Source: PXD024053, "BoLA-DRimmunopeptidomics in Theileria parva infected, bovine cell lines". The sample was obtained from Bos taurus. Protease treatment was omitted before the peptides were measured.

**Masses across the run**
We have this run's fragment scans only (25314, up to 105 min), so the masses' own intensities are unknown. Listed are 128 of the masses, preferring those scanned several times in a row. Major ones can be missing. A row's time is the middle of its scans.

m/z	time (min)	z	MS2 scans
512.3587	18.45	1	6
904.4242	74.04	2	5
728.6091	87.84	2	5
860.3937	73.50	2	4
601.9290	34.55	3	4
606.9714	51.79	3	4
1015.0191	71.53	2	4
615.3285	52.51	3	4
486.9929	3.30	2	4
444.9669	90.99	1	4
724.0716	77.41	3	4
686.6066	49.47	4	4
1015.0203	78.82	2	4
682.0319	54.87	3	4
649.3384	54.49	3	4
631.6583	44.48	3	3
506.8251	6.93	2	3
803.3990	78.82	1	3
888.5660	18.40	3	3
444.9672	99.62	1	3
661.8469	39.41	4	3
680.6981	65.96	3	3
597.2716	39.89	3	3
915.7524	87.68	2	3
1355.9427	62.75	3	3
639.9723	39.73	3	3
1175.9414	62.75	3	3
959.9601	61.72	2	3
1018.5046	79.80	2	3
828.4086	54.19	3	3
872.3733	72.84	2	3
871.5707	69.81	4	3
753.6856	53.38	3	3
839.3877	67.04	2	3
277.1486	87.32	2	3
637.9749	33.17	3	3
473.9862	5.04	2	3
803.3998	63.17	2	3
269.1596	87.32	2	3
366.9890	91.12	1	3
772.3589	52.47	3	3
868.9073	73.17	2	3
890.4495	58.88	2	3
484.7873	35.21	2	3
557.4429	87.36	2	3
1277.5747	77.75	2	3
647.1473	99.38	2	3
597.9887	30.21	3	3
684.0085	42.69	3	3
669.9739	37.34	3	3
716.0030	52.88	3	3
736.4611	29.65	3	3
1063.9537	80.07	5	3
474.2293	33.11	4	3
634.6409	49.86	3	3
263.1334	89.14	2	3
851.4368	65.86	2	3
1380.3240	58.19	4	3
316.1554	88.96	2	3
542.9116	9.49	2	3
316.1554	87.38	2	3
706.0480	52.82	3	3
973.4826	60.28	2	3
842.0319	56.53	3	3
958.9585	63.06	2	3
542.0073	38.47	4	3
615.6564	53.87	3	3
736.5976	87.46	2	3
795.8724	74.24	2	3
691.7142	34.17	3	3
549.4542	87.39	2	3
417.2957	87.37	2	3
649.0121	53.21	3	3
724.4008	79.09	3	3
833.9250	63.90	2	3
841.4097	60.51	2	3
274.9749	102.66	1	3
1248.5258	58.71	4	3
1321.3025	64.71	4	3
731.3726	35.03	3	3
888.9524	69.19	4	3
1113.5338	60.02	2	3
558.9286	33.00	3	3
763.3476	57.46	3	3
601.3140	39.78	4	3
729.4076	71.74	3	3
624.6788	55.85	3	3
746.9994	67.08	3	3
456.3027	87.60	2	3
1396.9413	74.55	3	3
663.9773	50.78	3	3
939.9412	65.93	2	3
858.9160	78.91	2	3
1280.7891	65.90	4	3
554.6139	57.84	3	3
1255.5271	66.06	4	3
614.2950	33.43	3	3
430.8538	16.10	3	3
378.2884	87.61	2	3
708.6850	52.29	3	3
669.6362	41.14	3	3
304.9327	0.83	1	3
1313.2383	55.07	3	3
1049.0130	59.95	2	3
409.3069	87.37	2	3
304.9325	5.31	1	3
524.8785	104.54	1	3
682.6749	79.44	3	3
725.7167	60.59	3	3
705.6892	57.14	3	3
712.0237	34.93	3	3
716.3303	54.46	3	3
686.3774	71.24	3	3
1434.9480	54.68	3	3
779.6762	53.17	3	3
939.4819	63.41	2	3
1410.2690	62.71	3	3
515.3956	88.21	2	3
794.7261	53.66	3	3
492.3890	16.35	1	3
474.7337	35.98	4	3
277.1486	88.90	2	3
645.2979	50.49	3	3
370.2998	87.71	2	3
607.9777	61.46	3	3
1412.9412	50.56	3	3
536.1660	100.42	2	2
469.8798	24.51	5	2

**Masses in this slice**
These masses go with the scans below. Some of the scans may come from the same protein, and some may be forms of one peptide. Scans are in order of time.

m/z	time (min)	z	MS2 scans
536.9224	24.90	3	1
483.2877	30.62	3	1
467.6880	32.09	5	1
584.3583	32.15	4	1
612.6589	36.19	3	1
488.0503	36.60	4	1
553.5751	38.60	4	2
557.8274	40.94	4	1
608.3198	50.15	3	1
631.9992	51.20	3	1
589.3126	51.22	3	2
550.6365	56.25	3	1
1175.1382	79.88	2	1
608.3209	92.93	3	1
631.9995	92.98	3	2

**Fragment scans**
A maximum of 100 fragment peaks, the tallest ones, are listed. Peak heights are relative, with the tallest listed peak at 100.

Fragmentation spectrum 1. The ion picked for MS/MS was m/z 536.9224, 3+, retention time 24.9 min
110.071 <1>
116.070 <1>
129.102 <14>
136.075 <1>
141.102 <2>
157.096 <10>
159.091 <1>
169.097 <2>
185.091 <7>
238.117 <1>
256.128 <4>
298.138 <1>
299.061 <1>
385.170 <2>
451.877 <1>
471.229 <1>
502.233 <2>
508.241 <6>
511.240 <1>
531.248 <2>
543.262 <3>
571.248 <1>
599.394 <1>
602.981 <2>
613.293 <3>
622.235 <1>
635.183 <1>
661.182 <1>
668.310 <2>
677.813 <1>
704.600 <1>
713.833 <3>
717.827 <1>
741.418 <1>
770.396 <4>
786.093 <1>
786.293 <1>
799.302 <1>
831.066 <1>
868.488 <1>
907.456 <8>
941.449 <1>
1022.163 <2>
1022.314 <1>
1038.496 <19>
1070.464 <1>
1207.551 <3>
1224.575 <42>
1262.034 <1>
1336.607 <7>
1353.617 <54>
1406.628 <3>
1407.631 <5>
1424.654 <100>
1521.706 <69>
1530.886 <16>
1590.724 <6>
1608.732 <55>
Proposed sequence: SPAEWMHARHGSSR
Probability: 99%
Source protein: Plexin-A1 (PLXNA1, E1BFR4)
Ions assigned: imm(H) = 110.07, int(PA-CO) = 141.10, a2 = 157.10, imm(W) = 159.09, int(PA) = 169.10, b2 = 185.09, b3-H2O = 238.12, b3 = 256.13, int(PAE) = 298.14, b4 = 385.17, y11³⁺ = 451.88, y9-NH3²⁺ = 511.24, precursor-NH3³⁺ = 531.25, y5 = 543.26, b5 = 571.25, y11-H2O²⁺ = 668.31, y7 = 770.40, y8 = 907.46, y9 = 1038.50, y10-NH3 = 1207.55, y10 = 1224.58, y11 = 1353.62, y12-NH3 = 1407.63, y12 = 1424.65, y13 = 1521.71, precursor = 1608.73

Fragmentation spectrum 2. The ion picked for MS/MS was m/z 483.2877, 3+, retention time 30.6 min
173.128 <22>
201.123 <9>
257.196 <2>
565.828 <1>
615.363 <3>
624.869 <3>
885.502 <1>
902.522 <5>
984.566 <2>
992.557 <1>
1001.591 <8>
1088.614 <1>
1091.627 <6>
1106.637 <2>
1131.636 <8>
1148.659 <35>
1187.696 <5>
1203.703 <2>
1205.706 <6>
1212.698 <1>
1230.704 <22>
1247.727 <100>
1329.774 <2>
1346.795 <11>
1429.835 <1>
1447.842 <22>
Proposed sequence: TVVFVGTRSGRIR
Probability: 90%
Source protein: Plexin-A1 (PLXNA1, E1BFR4)
Ions assigned: a2 = 173.13, b2 = 201.12, y10-H2O²⁺ = 565.83, y11-H2O²⁺ = 615.36, y8-NH3 = 885.50, y8 = 902.52, y9-NH3 = 984.57, y9 = 1001.59, y10-NH3 = 1131.64, y10 = 1148.66, y11-NH3 = 1230.70, y11 = 1247.73, y12-NH3 = 1329.77, y12 = 1346.80, precursor = 1447.84

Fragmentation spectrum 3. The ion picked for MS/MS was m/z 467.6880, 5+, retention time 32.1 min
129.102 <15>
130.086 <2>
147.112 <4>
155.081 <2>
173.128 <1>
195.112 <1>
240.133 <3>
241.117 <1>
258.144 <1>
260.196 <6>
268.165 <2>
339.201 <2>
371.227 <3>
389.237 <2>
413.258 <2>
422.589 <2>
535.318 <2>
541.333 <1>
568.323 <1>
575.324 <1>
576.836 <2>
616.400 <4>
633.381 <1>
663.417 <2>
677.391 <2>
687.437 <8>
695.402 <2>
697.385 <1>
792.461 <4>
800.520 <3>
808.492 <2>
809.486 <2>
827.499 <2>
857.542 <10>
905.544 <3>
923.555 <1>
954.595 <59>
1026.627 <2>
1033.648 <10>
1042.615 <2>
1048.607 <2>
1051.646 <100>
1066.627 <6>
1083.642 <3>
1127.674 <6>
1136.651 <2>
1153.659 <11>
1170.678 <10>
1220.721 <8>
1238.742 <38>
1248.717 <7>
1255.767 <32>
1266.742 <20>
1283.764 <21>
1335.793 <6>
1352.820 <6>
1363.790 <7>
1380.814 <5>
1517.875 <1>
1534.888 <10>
Proposed sequence: KEKAEKLKQSLPPGLAVKELK
Probability: 99%
Source protein: Large ribosomal subunit protein eL38 (RPL38, Q32PB9)
Ions assigned: y1-H2O = 129.10, y1-NH3 = 130.09, y1 = 147.11, int(PG) = 155.08, int(PP) = 195.11, b2-H2O = 240.13, b2-NH3 = 241.12, b2 = 258.14, y2 = 260.20, int(PGL) = 268.17, int(PGLA) = 339.20, y3-H2O = 371.23, y3 = 389.24, int(PPGLAV) = 535.32, b10-H2O²⁺ = 576.84, y5 = 616.40, b11-H2O²⁺ = 633.38, y6 = 687.44, b6-NH3 = 697.39, y7 = 800.52, b7-H2O = 809.49, b7 = 827.50, y8 = 857.54, y9 = 954.60, y10 = 1051.65, b9-NH3 = 1066.63, b9 = 1083.64, b10-NH3 = 1153.66, b10 = 1170.68, a11 = 1255.77, b11-NH3 = 1266.74, b11 = 1283.76, a12 = 1352.82, b12-NH3 = 1363.79, b12 = 1380.81, b14-NH3 = 1517.88, b14 = 1534.89

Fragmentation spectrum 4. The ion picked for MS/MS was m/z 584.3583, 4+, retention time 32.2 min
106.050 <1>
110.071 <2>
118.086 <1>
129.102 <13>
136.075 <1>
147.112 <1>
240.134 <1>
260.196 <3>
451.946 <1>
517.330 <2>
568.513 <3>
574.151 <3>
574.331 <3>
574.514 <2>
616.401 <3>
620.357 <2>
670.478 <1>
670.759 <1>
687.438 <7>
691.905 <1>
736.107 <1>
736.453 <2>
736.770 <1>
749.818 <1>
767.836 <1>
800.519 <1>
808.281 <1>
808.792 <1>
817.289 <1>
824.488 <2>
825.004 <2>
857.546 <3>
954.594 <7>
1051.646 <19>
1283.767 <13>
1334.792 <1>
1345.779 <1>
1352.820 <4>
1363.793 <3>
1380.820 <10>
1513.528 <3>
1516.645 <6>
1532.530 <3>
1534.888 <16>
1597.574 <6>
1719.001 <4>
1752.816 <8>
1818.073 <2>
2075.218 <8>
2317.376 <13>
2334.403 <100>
The same neutral mass as scan 3, in a different charge state and at about the same time. Recurring here: that scan's y1, y2, y5, y6, y7, y8, y9 and y10.
Proposed sequence: KEKAEKLKQSLPPGLAVKELK
Probability: 99%
Source protein: Large ribosomal subunit protein eL38 (RPL38, Q32PB9)
Ions assigned: y1-H2O = 129.10, y1 = 147.11, b2-H2O = 240.13, y2 = 260.20, y4 = 517.33, y5 = 616.40, y6 = 687.44, y20³⁺ = 736.11, y7 = 800.52, b15²⁺ = 824.49, y8 = 857.55, y9 = 954.59, y10 = 1051.65, b11 = 1283.77, a12 = 1352.82, b12-NH3 = 1363.79, b12 = 1380.82, b14 = 1534.89, b16 = 1719.00, b17 = 1818.07, b19 = 2075.22, precursor = 2334.40

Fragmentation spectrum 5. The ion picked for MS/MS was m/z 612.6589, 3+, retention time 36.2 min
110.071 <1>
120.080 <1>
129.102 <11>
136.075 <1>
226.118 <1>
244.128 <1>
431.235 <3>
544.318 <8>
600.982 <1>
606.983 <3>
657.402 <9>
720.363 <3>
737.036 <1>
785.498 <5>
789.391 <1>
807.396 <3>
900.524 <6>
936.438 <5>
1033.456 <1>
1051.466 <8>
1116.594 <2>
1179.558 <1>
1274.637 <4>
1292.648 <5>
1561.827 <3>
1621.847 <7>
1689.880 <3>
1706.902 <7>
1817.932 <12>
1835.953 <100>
Proposed sequence: EARYSLSEDKLIRQQ
Probability: 99%
Source protein: Plexin-A1 (PLXNA1, E1BFR4)
Ions assigned: imm(Y) = 136.08, y3 = 431.24, y4 = 544.32, precursor-NH3³⁺ = 606.98, y5 = 657.40, b6 = 720.36, y6 = 785.50, b7-H2O = 789.39, b7 = 807.40, y7 = 900.52, b8 = 936.44, b9-H2O = 1033.46, b9 = 1051.47, y9 = 1116.59, b10 = 1179.56, b11-H2O = 1274.64, b11 = 1292.65, b13 = 1561.83, b14 = 1689.88, y14 = 1706.90, precursor = 1835.95

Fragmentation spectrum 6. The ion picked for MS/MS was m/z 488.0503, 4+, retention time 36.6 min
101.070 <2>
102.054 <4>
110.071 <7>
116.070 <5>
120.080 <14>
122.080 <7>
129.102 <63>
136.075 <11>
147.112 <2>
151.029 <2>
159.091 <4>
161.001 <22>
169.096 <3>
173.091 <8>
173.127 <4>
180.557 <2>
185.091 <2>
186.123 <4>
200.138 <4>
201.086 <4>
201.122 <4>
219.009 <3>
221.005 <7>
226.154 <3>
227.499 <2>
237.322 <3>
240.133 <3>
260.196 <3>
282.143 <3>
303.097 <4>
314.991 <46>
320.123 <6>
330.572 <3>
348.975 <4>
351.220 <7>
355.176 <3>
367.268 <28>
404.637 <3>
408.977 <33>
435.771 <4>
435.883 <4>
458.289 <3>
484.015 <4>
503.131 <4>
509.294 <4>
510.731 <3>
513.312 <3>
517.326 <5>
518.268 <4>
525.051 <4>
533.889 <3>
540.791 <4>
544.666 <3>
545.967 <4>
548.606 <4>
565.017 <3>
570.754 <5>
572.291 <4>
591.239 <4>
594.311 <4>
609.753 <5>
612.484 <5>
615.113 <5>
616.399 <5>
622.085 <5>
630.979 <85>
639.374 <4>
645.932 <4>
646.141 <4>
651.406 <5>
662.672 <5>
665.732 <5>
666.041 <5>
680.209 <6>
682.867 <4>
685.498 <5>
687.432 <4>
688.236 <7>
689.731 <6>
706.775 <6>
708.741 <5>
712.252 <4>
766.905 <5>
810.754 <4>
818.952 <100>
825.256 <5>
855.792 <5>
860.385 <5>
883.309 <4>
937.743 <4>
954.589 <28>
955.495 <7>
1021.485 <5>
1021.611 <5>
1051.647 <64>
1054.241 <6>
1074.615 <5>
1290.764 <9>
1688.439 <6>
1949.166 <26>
Relative to scan 3, the neutral mass is about 385.23 Da lighter. Recurring here: that scan's y1, y2, y5, y6, y9 and y10.
Proposed sequence: AEKLKQSLPPGLAVKELK
Probability: 90%
Source protein: Large ribosomal subunit protein eL38 (RPL38, Q32PB9)
Ions assigned: imm(Q) = 101.07, imm(E) = 102.05, y1-H2O = 129.10, y1 = 147.11, a2 = 173.09, b2 = 201.09, y2 = 260.20, y10³⁺ = 351.22, y5 = 616.40, y6 = 687.43, y9 = 954.59, y10 = 1051.65, precursor = 1949.17

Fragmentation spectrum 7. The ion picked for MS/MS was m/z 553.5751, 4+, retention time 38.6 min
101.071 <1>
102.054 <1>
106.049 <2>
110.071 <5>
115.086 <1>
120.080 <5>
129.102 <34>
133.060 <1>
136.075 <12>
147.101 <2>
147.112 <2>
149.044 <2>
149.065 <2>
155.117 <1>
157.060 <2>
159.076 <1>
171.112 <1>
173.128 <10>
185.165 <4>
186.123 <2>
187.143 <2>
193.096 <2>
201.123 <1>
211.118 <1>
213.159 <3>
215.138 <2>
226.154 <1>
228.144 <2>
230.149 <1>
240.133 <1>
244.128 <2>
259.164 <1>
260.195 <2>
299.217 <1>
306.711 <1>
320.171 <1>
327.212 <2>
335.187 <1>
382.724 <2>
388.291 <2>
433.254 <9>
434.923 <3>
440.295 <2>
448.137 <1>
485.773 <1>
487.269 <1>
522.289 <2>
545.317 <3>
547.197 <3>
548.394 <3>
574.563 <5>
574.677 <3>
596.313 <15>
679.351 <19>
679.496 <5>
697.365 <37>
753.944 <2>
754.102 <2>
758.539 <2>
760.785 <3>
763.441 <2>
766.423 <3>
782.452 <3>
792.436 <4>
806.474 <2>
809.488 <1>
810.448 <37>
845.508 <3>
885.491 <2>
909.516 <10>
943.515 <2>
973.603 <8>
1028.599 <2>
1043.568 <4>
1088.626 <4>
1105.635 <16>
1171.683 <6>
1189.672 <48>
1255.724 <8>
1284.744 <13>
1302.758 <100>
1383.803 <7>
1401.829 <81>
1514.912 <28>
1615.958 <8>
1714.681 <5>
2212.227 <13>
Proposed sequence: RYLYTLVITDKEKAEKLK
Probability: 99%
Source protein: Large ribosomal subunit protein eL38 (RPL38, Q32PB9)
Ions assigned: imm(E) = 102.05, y1-H2O = 129.10, imm(Y) = 136.08, y1 = 147.11, int(LV-CO) = 185.17, int(TL-CO) = 187.14, int(LV) = 213.16, int(TL) = 215.14, int(DK) = 244.13, y2 = 260.20, b2 = 320.17, y3 = 388.29, b3 = 433.25, y11³⁺ = 434.92, b4 = 596.31, b5-H2O = 679.35, b5 = 697.37, a6 = 782.45, b6-H2O = 792.44, b6 = 810.45, y7 = 845.51, b7 = 909.52, y8 = 973.60, y9 = 1088.63, b9-H2O = 1105.64, y10 = 1189.67, y11-H2O = 1284.74, y11 = 1302.76, y12-H2O = 1383.80, y12 = 1401.83, y13 = 1514.91, y14 = 1615.96

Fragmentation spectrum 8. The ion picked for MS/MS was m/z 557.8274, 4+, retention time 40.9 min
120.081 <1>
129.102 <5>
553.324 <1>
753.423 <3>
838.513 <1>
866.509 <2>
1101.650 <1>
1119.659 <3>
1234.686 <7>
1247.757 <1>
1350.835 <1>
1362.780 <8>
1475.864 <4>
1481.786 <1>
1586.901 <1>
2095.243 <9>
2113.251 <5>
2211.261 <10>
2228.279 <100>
Proposed sequence: PRKIEEIKDFLLTARRKD
Probability: 90%
Source protein: Large ribosomal subunit protein eL38 (RPL38, Q32PB9)
Ions assigned: imm(F) = 120.08, precursor-H2O⁴⁺ = 553.32, b6 = 753.42, a7 = 838.51, b7 = 866.51, y9-H2O = 1101.65, y9 = 1119.66, y10 = 1234.69, y11 = 1362.78, y12 = 1475.86, y13-H2O = 1586.90, b17 = 2095.24, precursor = 2228.28

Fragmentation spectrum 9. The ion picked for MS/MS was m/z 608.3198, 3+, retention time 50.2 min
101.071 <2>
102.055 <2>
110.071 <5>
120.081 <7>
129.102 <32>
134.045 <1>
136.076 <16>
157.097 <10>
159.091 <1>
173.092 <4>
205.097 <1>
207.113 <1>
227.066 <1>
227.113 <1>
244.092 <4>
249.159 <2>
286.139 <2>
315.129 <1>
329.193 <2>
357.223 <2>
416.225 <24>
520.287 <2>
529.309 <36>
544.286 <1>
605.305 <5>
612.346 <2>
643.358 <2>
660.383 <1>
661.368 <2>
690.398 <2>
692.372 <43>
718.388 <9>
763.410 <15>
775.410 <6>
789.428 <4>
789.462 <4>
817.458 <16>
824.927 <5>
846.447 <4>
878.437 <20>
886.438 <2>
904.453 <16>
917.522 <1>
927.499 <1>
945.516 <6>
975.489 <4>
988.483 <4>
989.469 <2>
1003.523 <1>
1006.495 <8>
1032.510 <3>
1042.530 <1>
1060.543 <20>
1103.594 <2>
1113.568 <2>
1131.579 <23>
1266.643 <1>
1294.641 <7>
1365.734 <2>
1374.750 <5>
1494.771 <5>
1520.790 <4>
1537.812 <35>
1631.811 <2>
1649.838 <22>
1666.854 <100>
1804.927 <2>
Proposed sequence: GVEYRLVQDAYLSRPG
Probability: 99%
Source protein: Plexin-A1 (PLXNA1, E1BFR4)
Ions assigned: imm(Q) = 101.07, imm(E) = 102.06, a2 = 129.10, imm(Y) = 136.08, b2 = 157.10, y2 = 173.09, int(QD) = 244.09, b3 = 286.14, int(QDA) = 315.13, y3 = 329.19, int(LSR) = 357.22, y4 = 416.23, int(YLSR) = 520.29, y5 = 529.31, b5 = 605.31, a6 = 690.40, y6 = 692.37, b6 = 718.39, y7 = 763.41, a7 = 789.46, b7 = 817.46, y14-H2O²⁺ = 824.93, y8 = 878.44, a8 = 917.52, b8-H2O = 927.50, b8 = 945.52, y9-H2O = 988.48, y9-NH3 = 989.47, y9 = 1006.50, b9-H2O = 1042.53, b9 = 1060.54, b10-H2O = 1113.57, b10 = 1131.58, a11 = 1266.64, b11 = 1294.64, y12 = 1374.75, b13 = 1494.77, y13-NH3 = 1520.79, y13 = 1537.81, y14-NH3 = 1649.84, y14 = 1666.85

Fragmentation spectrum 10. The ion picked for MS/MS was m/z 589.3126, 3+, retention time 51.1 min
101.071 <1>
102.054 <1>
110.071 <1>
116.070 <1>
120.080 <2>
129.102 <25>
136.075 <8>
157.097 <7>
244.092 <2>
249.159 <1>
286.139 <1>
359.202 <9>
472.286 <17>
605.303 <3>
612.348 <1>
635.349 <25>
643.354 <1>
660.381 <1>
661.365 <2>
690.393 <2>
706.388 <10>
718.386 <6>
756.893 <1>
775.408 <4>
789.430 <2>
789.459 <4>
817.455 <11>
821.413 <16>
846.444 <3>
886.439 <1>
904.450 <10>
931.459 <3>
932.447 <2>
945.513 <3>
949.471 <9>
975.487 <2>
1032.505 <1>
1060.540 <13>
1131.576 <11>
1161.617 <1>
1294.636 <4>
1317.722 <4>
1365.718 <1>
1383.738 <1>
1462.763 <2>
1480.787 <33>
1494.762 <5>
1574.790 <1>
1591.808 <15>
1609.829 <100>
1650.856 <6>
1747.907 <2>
Against scan 9, this peptide measures about 57.02 Da lighter. Shared peaks include scan 9's b5, b6, b7, b8, b9, b10, b11 and b13. Shifted by that mass: that scan's y2 to 116.07 (y1 here), y4 to 359.20 (y3 here), y5 to 472.29 (y4 here), y6 to 635.35 (y5 here), y7 to 706.39 (y6 here).
Proposed sequence: GVEYRLVQDAYLSRP
Probability: 99%
Source protein: Plexin-A1 (PLXNA1, E1BFR4)
Ions assigned: imm(Q) = 101.07, imm(E) = 102.05, y1 = 116.07, a2 = 129.10, imm(Y) = 136.08, b2 = 157.10, int(QD) = 244.09, b3 = 286.14, y3 = 359.20, y4 = 472.29, b5 = 605.30, y5 = 635.35, a6 = 690.39, y6 = 706.39, b6 = 718.39, a7 = 789.46, b7 = 817.46, y7 = 821.41, y14-NH3²⁺ = 846.44, y8-H2O = 931.46, y8-NH3 = 932.45, b8 = 945.51, y8 = 949.47, b9 = 1060.54, b10 = 1131.58, y10 = 1161.62, b11 = 1294.64, y11 = 1317.72, y12-H2O = 1462.76, y12 = 1480.79, b13 = 1494.76, y13-H2O = 1591.81, y13 = 1609.83, b14 = 1650.86

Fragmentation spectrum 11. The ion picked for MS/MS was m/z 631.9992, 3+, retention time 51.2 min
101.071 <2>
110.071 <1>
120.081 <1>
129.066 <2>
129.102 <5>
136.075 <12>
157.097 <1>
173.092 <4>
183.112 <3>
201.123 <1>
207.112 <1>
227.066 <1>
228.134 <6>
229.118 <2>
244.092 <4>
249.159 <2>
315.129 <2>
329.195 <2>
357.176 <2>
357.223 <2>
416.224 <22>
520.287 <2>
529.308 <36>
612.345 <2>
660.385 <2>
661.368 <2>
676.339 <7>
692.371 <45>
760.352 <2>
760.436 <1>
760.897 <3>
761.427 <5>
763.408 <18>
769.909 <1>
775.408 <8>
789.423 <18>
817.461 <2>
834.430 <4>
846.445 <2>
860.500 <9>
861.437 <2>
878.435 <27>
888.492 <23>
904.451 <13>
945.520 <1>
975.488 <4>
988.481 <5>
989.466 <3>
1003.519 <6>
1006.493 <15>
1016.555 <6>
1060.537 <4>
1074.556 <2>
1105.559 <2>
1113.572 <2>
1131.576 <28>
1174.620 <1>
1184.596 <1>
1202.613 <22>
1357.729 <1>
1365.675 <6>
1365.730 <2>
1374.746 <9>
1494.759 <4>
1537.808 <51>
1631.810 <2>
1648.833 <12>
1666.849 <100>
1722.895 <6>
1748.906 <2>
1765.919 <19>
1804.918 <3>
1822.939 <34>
Against scan 9, this peptide measures about 71.04 Da heavier. Recurring here: that scan's y5, y6, y7, y8, y9, y12, y13 and y14. Moved by the same mass: scan 9's b2 to 228.13 (b3 here), b3 to 357.18 (b4 here), b5 to 676.34 (b6 here), b6 to 789.42 (b7 here), b7 to 888.49 (b8 here).
Proposed sequence: AGVEYRLVQDAYLSRPG
Probability: 99%
Source protein: Plexin-A1 (PLXNA1, E1BFR4)
Ions assigned: a2 = 101.07, b2 = 129.07, int(GV-CO) = 129.10, imm(Y) = 136.08, int(GV) = 157.10, y2 = 173.09, int(LS-H2O) = 183.11, int(LS) = 201.12, b3 = 228.13, int(VE) = 229.12, int(QD) = 244.09, int(QDA) = 315.13, y3 = 329.20, b4 = 357.18, int(LSR) = 357.22, y4 = 416.22, int(YLSR) = 520.29, y5 = 529.31, b6 = 676.34, y6 = 692.37, y13-NH3²⁺ = 760.90, a7 = 761.43, y7 = 763.41, b7 = 789.42, a8 = 860.50, y8 = 878.44, b8 = 888.49, y9-H2O = 988.48, y9-NH3 = 989.47, y9 = 1006.49, b9 = 1016.56, y10 = 1105.56, b10-H2O = 1113.57, b10 = 1131.58, a11 = 1174.62, b11-H2O = 1184.60, b11 = 1202.61, y12-NH3 = 1357.73, b12 = 1365.68, y12 = 1374.75, y13 = 1537.81, y14-H2O = 1648.83, y14 = 1666.85, y15-NH3 = 1748.91, y15 = 1765.92, y16-H2O = 1804.92, y16 = 1822.94

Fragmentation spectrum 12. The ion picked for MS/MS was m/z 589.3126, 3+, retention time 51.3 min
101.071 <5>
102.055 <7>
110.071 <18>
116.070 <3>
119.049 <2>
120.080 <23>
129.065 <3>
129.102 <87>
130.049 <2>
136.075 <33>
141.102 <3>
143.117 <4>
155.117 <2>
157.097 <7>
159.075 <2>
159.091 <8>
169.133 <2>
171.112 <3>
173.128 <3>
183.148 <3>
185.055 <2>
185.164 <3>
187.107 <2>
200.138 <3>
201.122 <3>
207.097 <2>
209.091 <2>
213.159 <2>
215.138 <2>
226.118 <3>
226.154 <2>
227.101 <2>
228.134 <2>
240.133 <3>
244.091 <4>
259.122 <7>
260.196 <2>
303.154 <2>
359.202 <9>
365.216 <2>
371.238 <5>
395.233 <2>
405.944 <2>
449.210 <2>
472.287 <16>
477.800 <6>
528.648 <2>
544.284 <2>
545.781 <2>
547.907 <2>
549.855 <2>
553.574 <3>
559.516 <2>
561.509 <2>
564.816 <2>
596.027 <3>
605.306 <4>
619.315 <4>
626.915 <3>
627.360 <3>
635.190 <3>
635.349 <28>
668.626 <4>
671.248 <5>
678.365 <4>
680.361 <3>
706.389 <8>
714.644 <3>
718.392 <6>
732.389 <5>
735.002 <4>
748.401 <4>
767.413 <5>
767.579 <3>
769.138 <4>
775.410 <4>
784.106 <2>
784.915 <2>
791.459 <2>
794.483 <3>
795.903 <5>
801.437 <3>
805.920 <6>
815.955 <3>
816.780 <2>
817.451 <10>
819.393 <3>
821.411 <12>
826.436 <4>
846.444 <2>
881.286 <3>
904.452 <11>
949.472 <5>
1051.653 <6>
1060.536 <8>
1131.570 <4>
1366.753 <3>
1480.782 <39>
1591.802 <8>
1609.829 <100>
Same precursor as scan 10 and at about the same time. Recurring here: scan 10's y3, y4, y5, y6, y7, y8, y12 and y13.
Proposed sequence: GVEYRLVQDAYLSRP
Probability: 99%
Source protein: Plexin-A1 (PLXNA1, E1BFR4)
Ions assigned: imm(Q) = 101.07, imm(E) = 102.06, y1 = 116.07, a2 = 129.10, imm(Y) = 136.08, b2 = 157.10, int(LS-CO) = 173.13, int(LV-CO) = 185.16, int(LS) = 201.12, int(LV) = 213.16, y4-NH3²⁺ = 228.13, int(QD) = 244.09, b5²⁺ = 303.15, y3 = 359.20, int(EYR) = 449.21, y4 = 472.29, b5 = 605.31, y5 = 635.35, y6 = 706.39, b6 = 718.39, y12-NH3²⁺ = 732.39, b7 = 817.45, y7 = 821.41, y14-NH3²⁺ = 846.44, y8 = 949.47, b9 = 1060.54, b10 = 1131.57, y12 = 1480.78, y13-H2O = 1591.80, y13 = 1609.83

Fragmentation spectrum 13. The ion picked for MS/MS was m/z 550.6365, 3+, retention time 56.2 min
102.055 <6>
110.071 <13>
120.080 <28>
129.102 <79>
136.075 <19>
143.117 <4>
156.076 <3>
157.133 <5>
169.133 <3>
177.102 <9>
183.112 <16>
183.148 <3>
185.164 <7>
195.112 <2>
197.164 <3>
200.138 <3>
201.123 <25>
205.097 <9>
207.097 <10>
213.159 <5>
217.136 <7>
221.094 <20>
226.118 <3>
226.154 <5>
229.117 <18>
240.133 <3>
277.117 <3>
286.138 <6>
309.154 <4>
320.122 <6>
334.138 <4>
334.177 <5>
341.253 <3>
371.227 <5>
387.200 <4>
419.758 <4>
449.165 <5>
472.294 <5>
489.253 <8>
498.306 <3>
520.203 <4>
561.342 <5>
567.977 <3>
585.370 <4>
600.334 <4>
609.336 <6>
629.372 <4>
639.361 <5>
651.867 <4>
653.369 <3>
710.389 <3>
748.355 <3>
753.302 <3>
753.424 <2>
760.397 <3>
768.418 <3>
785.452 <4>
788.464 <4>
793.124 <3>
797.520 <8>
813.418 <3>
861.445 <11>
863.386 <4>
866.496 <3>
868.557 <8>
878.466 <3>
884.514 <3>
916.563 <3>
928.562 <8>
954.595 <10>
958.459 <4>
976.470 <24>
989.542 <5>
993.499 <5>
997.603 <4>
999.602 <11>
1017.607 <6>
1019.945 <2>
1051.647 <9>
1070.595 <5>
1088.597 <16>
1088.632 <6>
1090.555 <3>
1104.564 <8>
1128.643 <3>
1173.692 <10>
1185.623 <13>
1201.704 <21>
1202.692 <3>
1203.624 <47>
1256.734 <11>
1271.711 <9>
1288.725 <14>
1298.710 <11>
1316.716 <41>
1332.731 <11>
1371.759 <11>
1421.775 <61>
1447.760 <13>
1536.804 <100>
Proposed sequence: LDGFEATKNIKVIMA
Probability: 99%
Source protein: 26S proteasome regulatory subunit 8 (PSMC5, P62194)
Ions assigned: imm(E) = 102.06, imm(F) = 120.08, a2 = 201.12, y2 = 221.09, b2 = 229.12, b3 = 286.14, int(DGF) = 320.12, int(GFE) = 334.14, y3 = 334.18, int(IKV) = 341.25, int(DGFE) = 449.17, int(KVIM) = 472.29, y5 = 561.34, y14-NH3²⁺ = 760.40, y7 = 788.46, y8 = 916.56, b9-H2O = 958.46, b9 = 976.47, y9-H2O = 999.60, y9 = 1017.61, a12 = 1288.73, b12-H2O = 1298.71, b12 = 1316.72, y13 = 1421.78, y14 = 1536.80

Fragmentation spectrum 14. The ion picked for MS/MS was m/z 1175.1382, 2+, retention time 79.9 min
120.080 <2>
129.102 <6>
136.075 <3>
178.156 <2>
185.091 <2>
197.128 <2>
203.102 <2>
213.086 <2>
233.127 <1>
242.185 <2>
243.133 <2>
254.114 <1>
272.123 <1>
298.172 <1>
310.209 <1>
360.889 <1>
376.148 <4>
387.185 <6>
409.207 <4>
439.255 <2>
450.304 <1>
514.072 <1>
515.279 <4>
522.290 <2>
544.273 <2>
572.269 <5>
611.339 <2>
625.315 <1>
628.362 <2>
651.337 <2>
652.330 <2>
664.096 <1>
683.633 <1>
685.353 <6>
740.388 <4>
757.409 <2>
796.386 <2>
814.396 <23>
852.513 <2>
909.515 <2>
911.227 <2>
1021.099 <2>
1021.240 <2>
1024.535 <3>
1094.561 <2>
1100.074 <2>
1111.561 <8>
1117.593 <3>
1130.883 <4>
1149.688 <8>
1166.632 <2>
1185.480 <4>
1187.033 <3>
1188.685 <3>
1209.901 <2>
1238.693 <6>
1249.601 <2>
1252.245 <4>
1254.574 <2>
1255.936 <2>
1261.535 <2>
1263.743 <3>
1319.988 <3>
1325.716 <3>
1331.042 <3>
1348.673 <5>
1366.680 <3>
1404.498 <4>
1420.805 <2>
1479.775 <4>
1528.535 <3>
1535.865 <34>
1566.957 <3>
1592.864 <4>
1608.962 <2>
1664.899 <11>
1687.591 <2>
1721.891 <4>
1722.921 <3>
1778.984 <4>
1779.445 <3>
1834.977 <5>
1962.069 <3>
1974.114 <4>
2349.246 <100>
Proposed sequence: YPDPVLEPLSPTGLLELKPSSP
Probability: 90%
Competing matches: PYDPVLEPLSPTGLLELKPSSP (5%)
These differ by one swap of neighbours.
Source protein: Plexin-A1 (PLXNA1, E1BFR4)
Ions assigned for the first candidate: imm(Y) = 136.08, y2-H2O = 185.09, int(PV) = 197.13, y2 = 203.10, int(PD) = 213.09, a2 = 233.13, int(LK) = 242.19, int(LE) = 243.13, y3-H2O = 272.12, int(PLS) = 298.17, int(PVL) = 310.21, b3 = 376.15, y4 = 387.19, int(PDPV) = 409.21, int(PVLE) = 439.26, y5 = 515.28, int(PDPVL) = 522.29, a5 = 544.27, b5 = 572.27, y6-NH3 = 611.34, y6 = 628.36, b6 = 685.35, y7 = 757.41, b7-H2O = 796.39, b7 = 814.40, b9 = 1024.54, b10 = 1111.56, b21²⁺ = 1117.59, y12 = 1238.69, y13 = 1325.72, b13-H2O = 1348.67, b13 = 1366.68, y14-H2O = 1420.81, b14 = 1479.78, y15 = 1535.87, b15 = 1592.86, y16 = 1664.90, b16 = 1721.89, b17 = 1834.98, y19 = 1974.11, precursor = 2349.25

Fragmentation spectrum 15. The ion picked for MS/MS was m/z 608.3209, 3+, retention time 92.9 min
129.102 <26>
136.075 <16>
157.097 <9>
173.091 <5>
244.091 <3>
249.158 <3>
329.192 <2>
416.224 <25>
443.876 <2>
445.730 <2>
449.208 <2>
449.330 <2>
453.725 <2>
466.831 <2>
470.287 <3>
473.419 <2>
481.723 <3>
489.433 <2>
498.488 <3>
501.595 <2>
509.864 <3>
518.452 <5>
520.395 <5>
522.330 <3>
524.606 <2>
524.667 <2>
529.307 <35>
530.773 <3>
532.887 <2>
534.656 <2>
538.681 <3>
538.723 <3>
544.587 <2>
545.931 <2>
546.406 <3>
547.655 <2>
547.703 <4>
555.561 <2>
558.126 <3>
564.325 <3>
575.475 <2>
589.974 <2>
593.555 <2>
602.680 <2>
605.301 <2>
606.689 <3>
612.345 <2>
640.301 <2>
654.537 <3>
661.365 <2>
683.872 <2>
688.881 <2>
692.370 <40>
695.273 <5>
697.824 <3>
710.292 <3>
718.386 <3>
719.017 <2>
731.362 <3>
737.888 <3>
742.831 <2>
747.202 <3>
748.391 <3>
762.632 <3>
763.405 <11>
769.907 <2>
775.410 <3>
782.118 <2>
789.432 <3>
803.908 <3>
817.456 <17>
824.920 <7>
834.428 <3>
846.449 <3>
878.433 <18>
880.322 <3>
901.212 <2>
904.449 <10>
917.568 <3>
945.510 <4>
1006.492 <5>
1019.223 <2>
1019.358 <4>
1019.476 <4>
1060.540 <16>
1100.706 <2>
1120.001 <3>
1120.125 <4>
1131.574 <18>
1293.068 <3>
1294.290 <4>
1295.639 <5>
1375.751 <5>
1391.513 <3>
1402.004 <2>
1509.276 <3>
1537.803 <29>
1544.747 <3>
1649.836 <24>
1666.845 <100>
Same precursor as scan 9, but 43 min later. Shared peaks include scan 9's y4, y5, y6, y7, y8, y9, y13 and y14.
Proposed sequence: GVEYRLVQDAYLSRPG
Probability: 99%
Source protein: Plexin-A1 (PLXNA1, E1BFR4)
Ions assigned: a2 = 129.10, imm(Y) = 136.08, b2 = 157.10, y2 = 173.09, int(QD) = 244.09, y3 = 329.19, y4 = 416.22, y5 = 529.31, b9²⁺ = 530.77, b5 = 605.30, y6 = 692.37, b6 = 718.39, y7 = 763.41, b7 = 817.46, y14-H2O²⁺ = 824.92, y8 = 878.43, b8 = 945.51, y9 = 1006.49, b9 = 1060.54, b10 = 1131.57, y13 = 1537.80, y14-NH3 = 1649.84, y14 = 1666.85

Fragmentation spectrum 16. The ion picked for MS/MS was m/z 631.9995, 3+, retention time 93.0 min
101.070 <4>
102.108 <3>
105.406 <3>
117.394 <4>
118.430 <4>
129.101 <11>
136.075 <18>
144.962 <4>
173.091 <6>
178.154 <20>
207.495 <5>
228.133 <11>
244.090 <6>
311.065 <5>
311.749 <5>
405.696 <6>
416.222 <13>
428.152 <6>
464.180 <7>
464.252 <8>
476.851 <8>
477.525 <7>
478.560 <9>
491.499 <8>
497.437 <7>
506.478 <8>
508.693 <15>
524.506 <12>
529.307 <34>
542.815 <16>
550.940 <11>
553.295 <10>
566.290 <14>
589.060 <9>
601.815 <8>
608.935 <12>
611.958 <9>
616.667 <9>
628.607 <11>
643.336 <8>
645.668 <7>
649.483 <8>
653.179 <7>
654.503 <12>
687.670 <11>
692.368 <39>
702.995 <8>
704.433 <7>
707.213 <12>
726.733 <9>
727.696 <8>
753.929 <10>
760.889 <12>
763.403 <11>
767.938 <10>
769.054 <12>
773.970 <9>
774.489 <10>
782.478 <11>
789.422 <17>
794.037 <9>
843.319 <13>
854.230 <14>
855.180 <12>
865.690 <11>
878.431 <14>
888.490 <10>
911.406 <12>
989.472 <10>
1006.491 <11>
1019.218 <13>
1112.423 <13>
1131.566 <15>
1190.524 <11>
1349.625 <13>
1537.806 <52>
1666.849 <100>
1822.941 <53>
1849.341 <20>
The same precursor as scan 11, but 42 min later. Shared peaks include scan 11's y5, y6, y7, y8, y9, y13, y14 and y16.
Proposed sequence: AGVEYRLVQDAYLSRPG
Probability: 99%
Source protein: Plexin-A1 (PLXNA1, E1BFR4)
Ions assigned: a2 = 101.07, imm(Y) = 136.08, y2 = 173.09, b3 = 228.13, int(QD) = 244.09, y4 = 416.22, y5 = 529.31, b10²⁺ = 566.29, b11²⁺ = 601.82, y6 = 692.37, y13-NH3²⁺ = 760.89, y7 = 763.40, b7 = 789.42, y8 = 878.43, b8 = 888.49, y9-NH3 = 989.47, y9 = 1006.49, b10 = 1131.57, y13 = 1537.81, y14 = 1666.85, y16 = 1822.94

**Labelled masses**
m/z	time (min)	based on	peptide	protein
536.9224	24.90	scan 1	SPAEWMHARHGSSR	PLXNA1
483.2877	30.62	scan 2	TVVFVGTRSGRIR	PLXNA1
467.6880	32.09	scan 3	KEKAEKLKQSLPPGLAVKELK	RPL38
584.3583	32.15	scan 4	KEKAEKLKQSLPPGLAVKELK	RPL38
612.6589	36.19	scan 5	EARYSLSEDKLIRQQ	PLXNA1
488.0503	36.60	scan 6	AEKLKQSLPPGLAVKELK	RPL38
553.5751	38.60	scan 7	RYLYTLVITDKEKAEKLK	RPL38
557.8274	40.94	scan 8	PRKIEEIKDFLLTARRKD	RPL38
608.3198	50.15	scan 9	GVEYRLVQDAYLSRPG	PLXNA1
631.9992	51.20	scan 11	AGVEYRLVQDAYLSRPG	PLXNA1
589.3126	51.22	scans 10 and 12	GVEYRLVQDAYLSRP	PLXNA1
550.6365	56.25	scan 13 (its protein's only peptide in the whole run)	LDGFEATKNIKVIMA	PSMC5 (rests on one peptide)
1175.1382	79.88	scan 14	YPDPVLEPLSPTGLLELKPSSP	PLXNA1
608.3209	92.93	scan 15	GVEYRLVQDAYLSRPG	PLXNA1
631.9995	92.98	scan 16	AGVEYRLVQDAYLSRPG	PLXNA1

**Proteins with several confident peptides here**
- Scans 1, 2, 5, 9, 10, 11, 12, 14, 15 and 16: 7 peptides of Plexin-A1 (PLXNA1, E1BFR4). These scans cover residues 338-354, 479-491, 880-893, 1180-1201 and 1516-1530 of its 1929 residues.
- Scans 3, 4, 6, 7 and 8: 4 peptides of Large ribosomal subunit protein eL38 (RPL38, Q32PB9). These scans cover residues 2-19 and 40-70 of its 70 residues.